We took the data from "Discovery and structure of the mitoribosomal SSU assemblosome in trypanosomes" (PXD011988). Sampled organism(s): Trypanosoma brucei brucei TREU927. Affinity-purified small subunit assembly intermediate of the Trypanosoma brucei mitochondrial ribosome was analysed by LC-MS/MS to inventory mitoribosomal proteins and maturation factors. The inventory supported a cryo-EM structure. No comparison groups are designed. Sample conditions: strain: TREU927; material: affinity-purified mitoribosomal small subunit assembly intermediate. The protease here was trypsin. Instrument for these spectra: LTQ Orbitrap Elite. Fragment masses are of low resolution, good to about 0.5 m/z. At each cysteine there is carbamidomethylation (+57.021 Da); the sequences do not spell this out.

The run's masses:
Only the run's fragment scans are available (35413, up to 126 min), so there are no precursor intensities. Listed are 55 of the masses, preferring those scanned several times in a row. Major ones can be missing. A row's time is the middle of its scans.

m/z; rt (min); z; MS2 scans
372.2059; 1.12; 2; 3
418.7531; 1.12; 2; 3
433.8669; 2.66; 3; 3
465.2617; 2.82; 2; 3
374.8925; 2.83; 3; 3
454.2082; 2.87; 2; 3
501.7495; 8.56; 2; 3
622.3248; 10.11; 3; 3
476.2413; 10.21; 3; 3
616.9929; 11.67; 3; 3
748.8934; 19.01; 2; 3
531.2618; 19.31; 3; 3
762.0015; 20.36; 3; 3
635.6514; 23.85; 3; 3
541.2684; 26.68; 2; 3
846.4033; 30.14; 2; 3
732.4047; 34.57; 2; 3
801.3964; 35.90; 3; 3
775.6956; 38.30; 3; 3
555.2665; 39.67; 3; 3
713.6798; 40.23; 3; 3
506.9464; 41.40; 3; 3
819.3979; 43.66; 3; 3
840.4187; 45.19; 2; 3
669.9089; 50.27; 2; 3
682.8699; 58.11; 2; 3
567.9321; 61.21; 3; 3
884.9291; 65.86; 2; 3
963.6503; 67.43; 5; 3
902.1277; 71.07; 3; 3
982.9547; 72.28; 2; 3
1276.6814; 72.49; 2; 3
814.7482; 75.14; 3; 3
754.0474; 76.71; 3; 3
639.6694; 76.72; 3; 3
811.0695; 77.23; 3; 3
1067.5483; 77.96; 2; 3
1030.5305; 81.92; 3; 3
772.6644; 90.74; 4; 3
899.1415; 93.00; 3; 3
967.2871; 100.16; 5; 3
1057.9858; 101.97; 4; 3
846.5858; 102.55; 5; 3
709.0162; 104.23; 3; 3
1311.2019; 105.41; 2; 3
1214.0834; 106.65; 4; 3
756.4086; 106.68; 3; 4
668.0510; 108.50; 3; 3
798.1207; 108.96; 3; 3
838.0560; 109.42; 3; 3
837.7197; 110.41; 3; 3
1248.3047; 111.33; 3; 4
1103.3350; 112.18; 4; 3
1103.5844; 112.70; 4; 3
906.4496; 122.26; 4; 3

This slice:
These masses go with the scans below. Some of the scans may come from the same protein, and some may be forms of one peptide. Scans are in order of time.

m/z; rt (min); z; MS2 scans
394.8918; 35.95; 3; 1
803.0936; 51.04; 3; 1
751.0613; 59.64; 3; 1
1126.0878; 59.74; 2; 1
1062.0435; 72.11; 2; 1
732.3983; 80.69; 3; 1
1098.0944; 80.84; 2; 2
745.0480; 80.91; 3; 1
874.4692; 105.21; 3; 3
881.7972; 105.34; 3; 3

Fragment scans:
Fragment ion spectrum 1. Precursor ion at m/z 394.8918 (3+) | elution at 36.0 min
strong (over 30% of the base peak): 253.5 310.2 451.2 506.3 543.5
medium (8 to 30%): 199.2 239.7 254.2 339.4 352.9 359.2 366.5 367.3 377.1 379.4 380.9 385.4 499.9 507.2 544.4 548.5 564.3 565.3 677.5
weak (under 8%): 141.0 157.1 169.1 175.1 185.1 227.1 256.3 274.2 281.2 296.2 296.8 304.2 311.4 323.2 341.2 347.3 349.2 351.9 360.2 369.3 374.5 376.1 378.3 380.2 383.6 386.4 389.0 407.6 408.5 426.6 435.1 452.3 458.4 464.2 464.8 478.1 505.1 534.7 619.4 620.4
Ion assignments:
  175.1 y1
  304.2 y2
  451.2 y3
  564.3 y4
  677.5 y5
  339.4 y5++
  499.9 y8++
  543.5 y9++
  185.1 b2
  256.3 b3
  369.3 b4
  506.3 b5
  253.5 b5++
  619.4 b6
  310.2 b6++ or y7+++
  452.3 y3 isotope
  507.2 b5 isotope
  565.3 y4 isotope
Proposed peptide: PSALHLIFER
Probability correct: 99%
Source protein: RNA-editing substrate-binding complex 8 protein HEAT repeats domain-containing protein (Tb10.6k15.0150, Q389W4)

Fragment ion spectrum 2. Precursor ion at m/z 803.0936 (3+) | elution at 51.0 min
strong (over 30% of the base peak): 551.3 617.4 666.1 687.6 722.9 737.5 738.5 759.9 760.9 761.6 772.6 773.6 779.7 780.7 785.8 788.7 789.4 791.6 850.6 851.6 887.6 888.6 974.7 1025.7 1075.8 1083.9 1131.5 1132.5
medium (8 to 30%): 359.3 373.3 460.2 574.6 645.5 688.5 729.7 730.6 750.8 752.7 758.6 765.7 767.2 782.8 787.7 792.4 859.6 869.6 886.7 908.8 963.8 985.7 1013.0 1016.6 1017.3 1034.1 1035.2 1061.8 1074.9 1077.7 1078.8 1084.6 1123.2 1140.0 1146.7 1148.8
Ion assignments:
  551.3 y4
  737.5 y6
  850.6 y7
  963.8 y8
  1077.7 y9
  1148.8 y10
  359.3 b3
  687.6 b6
  887.6 b8
  666.1 b12++
  722.9 b13++
  779.7 b14++
  869.6 b8-H2O
  859.6 a8
  574.6 y15+++ or y10++
  1131.5 b20++ or b10
  688.5 b6 isotope
  738.5 y6 isotope
  851.6 y7 isotope
  888.6 b8 isotope
  1078.8 y9 isotope
Proposed peptide: RSDQTVISPFQANLIADTFRK
Probability correct: 99%
Source protein: RNA-editing substrate-binding complex 8 protein HEAT repeats domain-containing protein (Tb10.6k15.0150, Q389W4)

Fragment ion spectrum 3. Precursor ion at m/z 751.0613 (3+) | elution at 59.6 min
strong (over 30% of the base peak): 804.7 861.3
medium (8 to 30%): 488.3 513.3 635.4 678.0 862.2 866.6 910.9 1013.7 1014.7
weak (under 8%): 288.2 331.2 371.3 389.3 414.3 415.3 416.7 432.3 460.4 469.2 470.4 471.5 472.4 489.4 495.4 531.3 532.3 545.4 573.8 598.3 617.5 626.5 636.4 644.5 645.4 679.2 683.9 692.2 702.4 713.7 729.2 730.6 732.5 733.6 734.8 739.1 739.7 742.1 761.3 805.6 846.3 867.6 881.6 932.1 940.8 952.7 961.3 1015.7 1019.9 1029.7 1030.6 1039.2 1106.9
Ion assignments:
  804.7 y14++
  861.3 y15++
  910.9 y16++
  961.3 y17++
  331.2 b3
  531.3 b5
  644.5 b6
  488.3 b9++
  513.3 b5-H2O
  635.4 y17-H2O+++ or y17-NH3+++
  678.0 y18-H2O+++ or y18-NH3+++
  532.3 b5 isotope
Proposed peptide: SDQTVISPFQANLIADTFRK
Probability correct: 90%
Source protein: RNA-editing substrate-binding complex 8 protein HEAT repeats domain-containing protein (Tb10.6k15.0150, Q389W4)

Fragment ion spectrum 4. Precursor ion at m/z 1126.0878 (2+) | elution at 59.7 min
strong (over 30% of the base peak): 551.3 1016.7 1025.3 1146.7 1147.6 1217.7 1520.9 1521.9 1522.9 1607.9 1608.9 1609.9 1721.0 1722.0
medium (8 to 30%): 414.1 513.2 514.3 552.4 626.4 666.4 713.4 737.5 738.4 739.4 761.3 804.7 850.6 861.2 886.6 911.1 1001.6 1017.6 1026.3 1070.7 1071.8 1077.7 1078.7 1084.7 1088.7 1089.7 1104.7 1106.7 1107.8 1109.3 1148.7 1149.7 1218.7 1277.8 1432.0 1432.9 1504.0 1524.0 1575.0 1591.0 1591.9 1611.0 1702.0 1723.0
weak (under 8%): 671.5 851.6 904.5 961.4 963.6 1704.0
Same neutral mass as scan 3, in a different charge state and at about the same time. Recurring here: scan 3's y14++, y15++ and y17++.
Ion assignments:
  551.3 y4
  666.4 y5
  737.5 y6
  850.6 y7
  963.6 y8
  1077.7 y9
  1148.7 y10
  1520.9 y13
  1607.9 y14
  804.7 y14++
  1721.0 y15
  861.2 y15++
  961.4 y17++
  1025.3 y18++
  1591.0 y14-NH3
  1704.0 y15-NH3
  414.1 b4-H2O
  513.2 b5-H2O
  626.4 b6-H2O
  713.4 b7-H2O
  552.4 y4 isotope
  738.4 y6 isotope
  851.6 y7 isotope
  1078.7 y9 isotope
  1149.7 y10 isotope
  1521.9 y13 isotope
  1591.9 y14-NH3 isotope
  1608.9 y14 isotope
  1722.0 y15 isotope
Proposed peptide: SDQTVISPFQANLIADTFRK
Probability correct: 99%
Source protein: RNA-editing substrate-binding complex 8 protein HEAT repeats domain-containing protein (Tb10.6k15.0150, Q389W4)

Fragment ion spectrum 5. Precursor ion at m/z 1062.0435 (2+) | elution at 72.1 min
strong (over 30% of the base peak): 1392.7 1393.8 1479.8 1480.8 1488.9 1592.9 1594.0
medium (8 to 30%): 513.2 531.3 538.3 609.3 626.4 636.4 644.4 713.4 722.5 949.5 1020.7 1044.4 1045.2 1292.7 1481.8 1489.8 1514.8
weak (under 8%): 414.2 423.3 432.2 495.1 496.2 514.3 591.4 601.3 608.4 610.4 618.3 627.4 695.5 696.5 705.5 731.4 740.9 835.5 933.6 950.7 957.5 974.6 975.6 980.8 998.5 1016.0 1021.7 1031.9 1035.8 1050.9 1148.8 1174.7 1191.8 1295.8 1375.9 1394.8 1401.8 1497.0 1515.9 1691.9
Relative to scan 4, the neutral mass is about 128.09 Da lighter. Moved by the same mass: that scan's y4 to 423.3 (y3 here), y5 to 538.3 (y4 here), y6 to 609.3 (y5 here), y7 to 722.5 (y6 here), y8 to 835.5 (y7 here).
Ion assignments:
  423.3 y3
  538.3 y4
  609.3 y5
  722.5 y6
  835.5 y7
  949.5 y8
  1020.7 y9
  1148.8 y10
  1295.8 y11
  1392.7 y12
  1479.8 y13
  1592.9 y14
  1691.9 y15
  432.2 b4
  531.3 b5
  644.4 b6
  731.4 b7
  975.6 b9
  1174.7 b11
  1401.8 b13
  1514.8 b14
  591.4 y5-H2O
  705.5 y6-NH3
  414.2 b4-H2O
  513.2 b5-H2O
  626.4 b6-H2O
  713.4 b7-H2O
  957.5 b9-H2O
  610.4 y5 isotope
  950.7 y8 isotope
  1021.7 y9 isotope
  1393.8 y12 isotope
  1480.8 y13 isotope
  1515.9 b14 isotope
  1594.0 y14 isotope
Proposed peptide: SDQTVISPFQANLIADTFR
Probability correct: 99%
Source protein: RNA-editing substrate-binding complex 8 protein HEAT repeats domain-containing protein (Tb10.6k15.0150, Q389W4)

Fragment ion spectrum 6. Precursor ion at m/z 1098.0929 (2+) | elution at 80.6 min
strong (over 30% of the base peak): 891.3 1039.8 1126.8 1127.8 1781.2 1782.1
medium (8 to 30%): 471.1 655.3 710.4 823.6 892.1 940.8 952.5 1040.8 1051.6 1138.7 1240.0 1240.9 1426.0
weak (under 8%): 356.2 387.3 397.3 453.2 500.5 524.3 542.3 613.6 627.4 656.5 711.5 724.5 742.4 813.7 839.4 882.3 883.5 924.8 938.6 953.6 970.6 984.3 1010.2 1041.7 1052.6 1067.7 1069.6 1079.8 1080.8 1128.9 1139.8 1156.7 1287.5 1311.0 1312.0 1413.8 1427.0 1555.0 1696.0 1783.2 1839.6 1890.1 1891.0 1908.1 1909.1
Ion assignments:
  500.5 y4
  613.6 y5
  813.7 y7
  1039.8 y9
  1126.8 y10
  1240.0 y11
  1311.0 y12
  1426.0 y13
  1555.0 y14
  1781.2 y16
  891.3 y16++
  940.8 y17++
  984.3 y18++
  1069.6 b10
  1156.7 b11
  1696.0 b16
  1908.1 b18
  924.8 y8-H2O
  397.3 b4-H2O
  938.6 b9-H2O
  1051.6 b10-H2O
  1138.7 b11-H2O
  1890.1 b18-H2O
  1040.8 y9 isotope
  1127.8 y10 isotope
  1139.8 b11-H2O isotope
  1240.9 y11 isotope
  1427.0 y13 isotope
  1782.1 y16 isotope
  1891.0 b18-H2O isotope
  1909.1 b18 isotope
Proposed peptide: EVSVPEEDAISPESLILVLR
Probability correct: 99%
Source protein: RNA-editing substrate-binding complex 8 protein HEAT repeats domain-containing protein (Tb10.6k15.0150, Q389W4)

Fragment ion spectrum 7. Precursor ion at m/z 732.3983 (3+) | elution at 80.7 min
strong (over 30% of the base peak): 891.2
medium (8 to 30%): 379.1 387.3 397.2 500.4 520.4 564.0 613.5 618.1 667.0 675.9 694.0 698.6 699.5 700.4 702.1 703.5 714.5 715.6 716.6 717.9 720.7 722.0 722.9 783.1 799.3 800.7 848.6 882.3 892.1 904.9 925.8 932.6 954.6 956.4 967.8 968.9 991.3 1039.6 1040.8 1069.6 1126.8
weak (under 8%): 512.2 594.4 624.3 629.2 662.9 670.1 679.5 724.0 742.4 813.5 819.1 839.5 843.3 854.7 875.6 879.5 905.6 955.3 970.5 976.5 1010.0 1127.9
Same neutral mass as scan 6, in a different charge state and at about the same time. Shared peaks include that scan's b10, y4, y5, y7, y9, y10 and y16++.
Ion assignments:
  387.3 y3
  500.4 y4
  613.5 y5
  813.5 y7
  1039.6 y9
  520.4 y9++
  1126.8 y10
  564.0 y10++
  891.2 y16++
  512.2 b5
  956.4 b9
  1069.6 b10
  848.6 b16++
  954.6 b18++
  397.2 b4-H2O
  783.1 b15-H2O++
  839.5 b16-H2O++
  742.4 a7
  1127.9 y10 isotope
Proposed peptide: EVSVPEEDAISPESLILVLR
Probability correct: 90%
Source protein: RNA-editing substrate-binding complex 8 protein HEAT repeats domain-containing protein (Tb10.6k15.0150, Q389W4)

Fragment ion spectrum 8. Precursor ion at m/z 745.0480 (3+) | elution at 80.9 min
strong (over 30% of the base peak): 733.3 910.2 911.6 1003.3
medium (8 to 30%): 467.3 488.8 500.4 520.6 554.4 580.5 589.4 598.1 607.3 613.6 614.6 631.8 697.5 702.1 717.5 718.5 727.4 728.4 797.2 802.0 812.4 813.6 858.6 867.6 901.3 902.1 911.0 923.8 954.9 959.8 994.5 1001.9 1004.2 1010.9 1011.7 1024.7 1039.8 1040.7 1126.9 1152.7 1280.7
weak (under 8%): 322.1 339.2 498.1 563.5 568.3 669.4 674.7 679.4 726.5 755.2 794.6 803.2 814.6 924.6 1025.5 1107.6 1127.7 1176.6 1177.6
Relative to scan 7, this peptide measures about 37.95 Da heavier. Recurring here: that scan's y4, y5, y9, y9++ and y10. Shifted by that mass, divided by the ion's charge: that scan's b9 to 994.5, b10 to 1107.6, b16++ to 867.6, y16++ to 910.2.
Ion assignments:
  500.4 y4
  613.6 y5
  726.5 y6
  1039.8 y9
  520.6 y9++
  1126.9 y10
  797.2 y14++
  910.2 y16++
  959.8 y17++
  1003.3 y18++
  994.5 b9
  1107.6 b10
  554.4 b10++
  598.1 b11++
  867.6 b16++
  1176.6 b11-H2O
  702.1 b13-H2O++
  802.0 b15-H2O++
  858.6 b16-H2O++
  1127.7 y10 isotope
  1177.6 b11-H2O isotope
Proposed peptide: EVSVPEEDAISPESLILVLR with a calcium ion in place of two protons (+37.947 Da); the site is not settled
Probability correct: 90%
Source protein: RNA-editing substrate-binding complex 8 protein HEAT repeats domain-containing protein (Tb10.6k15.0150, Q389W4)

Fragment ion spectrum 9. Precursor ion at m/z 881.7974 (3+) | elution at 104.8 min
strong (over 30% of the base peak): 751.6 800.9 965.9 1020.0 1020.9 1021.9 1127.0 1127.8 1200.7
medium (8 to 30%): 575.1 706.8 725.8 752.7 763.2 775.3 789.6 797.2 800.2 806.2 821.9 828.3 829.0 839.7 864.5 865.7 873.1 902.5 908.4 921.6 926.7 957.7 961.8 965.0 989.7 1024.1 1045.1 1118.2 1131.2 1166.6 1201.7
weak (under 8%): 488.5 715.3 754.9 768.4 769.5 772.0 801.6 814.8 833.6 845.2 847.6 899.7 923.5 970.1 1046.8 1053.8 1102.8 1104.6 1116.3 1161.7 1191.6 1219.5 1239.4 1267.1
Ion assignments: no assignments
Proposed peptide: no peptide assigned

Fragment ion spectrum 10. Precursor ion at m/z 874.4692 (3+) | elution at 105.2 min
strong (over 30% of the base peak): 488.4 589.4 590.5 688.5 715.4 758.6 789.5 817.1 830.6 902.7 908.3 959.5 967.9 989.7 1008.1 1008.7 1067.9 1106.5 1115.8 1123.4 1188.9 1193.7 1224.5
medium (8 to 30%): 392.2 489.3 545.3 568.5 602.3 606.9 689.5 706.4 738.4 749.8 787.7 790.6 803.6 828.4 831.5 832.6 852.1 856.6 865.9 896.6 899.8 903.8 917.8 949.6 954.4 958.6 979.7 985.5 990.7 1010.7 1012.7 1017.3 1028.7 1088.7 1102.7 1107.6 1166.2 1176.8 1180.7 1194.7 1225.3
Ion assignments:
  488.4 y4
  589.4 y5
  688.5 y6
  789.5 y7
  902.7 y8
  989.7 y9
  1102.7 y10
  758.6 y14++
  896.6 y16++
  954.4 y17++
  1010.7 y18++
  1115.8 y20++
  392.2 b3
  602.3 b5
  830.6 b7
  959.5 b8
  1106.5 b9
  1193.7 b10
  817.1 b14++
  967.9 b17++
  1017.3 b18++
  1067.9 b19++
  1188.9 b21++
  1224.5 b22++
  1088.7 b9-H2O
  908.3 b16-H2O++
  1008.1 b18-H2O++
  1123.4 b20-H2O++
  715.4 b6 or y13++
  590.5 y5 isotope
  689.5 y6 isotope
  790.6 y7 isotope
  831.5 b7 isotope
  903.8 y8 isotope
  990.7 y9 isotope
  1107.6 b9 isotope
  1194.7 b10 isotope
Proposed peptide: LMFPILDEFSPTQLSLTVTELAR
Probability correct: 99%
Source protein: RNA-editing substrate-binding complex 8 protein HEAT repeats domain-containing protein (Tb10.6k15.0150, Q389W4)

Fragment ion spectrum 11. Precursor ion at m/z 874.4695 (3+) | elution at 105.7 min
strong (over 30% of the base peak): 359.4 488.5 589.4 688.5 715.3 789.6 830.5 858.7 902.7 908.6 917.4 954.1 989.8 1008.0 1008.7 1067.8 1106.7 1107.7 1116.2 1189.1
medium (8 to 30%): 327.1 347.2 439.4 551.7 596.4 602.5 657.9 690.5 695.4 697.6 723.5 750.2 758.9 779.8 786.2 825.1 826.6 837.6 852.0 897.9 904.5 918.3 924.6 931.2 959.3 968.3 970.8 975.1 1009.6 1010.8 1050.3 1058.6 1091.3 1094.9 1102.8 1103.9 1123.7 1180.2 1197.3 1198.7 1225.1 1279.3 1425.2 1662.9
The same precursor as scan 10. Shared peaks include scan 10's y5, y6, y7, y8, y9, y10, y14++ and y17++.
Ion assignments:
  359.4 y3
  488.5 y4
  589.4 y5
  688.5 y6
  789.6 y7
  902.7 y8
  989.8 y9
  1102.8 y10
  715.3 y13++
  758.9 y14++
  1662.9 y15
  954.1 y17++
  602.5 b5
  830.5 b7
  1106.7 b9
  917.4 b16++
  1067.8 b19++
  697.6 b6-H2O
  1189.1 b21++ or y21++
  1103.9 y10 isotope
  1107.7 b9 isotope
Proposed peptide: LMFPILDEFSPTQLSLTVTELAR
Probability correct: 99%
Source protein: RNA-editing substrate-binding complex 8 protein HEAT repeats domain-containing protein (Tb10.6k15.0150, Q389W4)

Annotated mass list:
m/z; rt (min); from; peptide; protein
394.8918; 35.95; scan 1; PSALHLIFER; RNA-editing substrate-binding complex 8 protein HEAT repeats domain-containing protein (Q389W4)
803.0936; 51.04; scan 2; RSDQTVISPFQANLIADTFRK; RNA-editing substrate-binding complex 8 protein HEAT repeats domain-containing protein (Q389W4)
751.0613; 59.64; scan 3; SDQTVISPFQANLIADTFRK; RNA-editing substrate-binding complex 8 protein HEAT repeats domain-containing protein (Q389W4)
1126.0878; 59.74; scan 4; SDQTVISPFQANLIADTFRK; RNA-editing substrate-binding complex 8 protein HEAT repeats domain-containing protein (Q389W4)
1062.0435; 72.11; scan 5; SDQTVISPFQANLIADTFR; RNA-editing substrate-binding complex 8 protein HEAT repeats domain-containing protein (Q389W4)
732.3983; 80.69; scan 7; EVSVPEEDAISPESLILVLR; RNA-editing substrate-binding complex 8 protein HEAT repeats domain-containing protein (Q389W4)
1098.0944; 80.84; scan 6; EVSVPEEDAISPESLILVLR; RNA-editing substrate-binding complex 8 protein HEAT repeats domain-containing protein (Q389W4)
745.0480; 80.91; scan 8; EVSVPEEDAISPESLILVLR plus a calcium ion in place of two protons (+37.947 Da), site not determined; RNA-editing substrate-binding complex 8 protein HEAT repeats domain-containing protein (Q389W4)
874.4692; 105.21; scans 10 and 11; LMFPILDEFSPTQLSLTVTELAR; RNA-editing substrate-binding complex 8 protein HEAT repeats domain-containing protein (Q389W4)
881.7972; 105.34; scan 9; unassigned; -

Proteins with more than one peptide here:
- Scans 1, 2, 3, 4, 5, 6, 7, 8, 10 and 11: 6 peptides of RNA-editing substrate-binding complex 8 protein HEAT repeats domain-containing protein (Tb10.6k15.0150, Q389W4). These scans cover residues 21-30, 74-94, 103-122 and 141-163 of its 545 residues.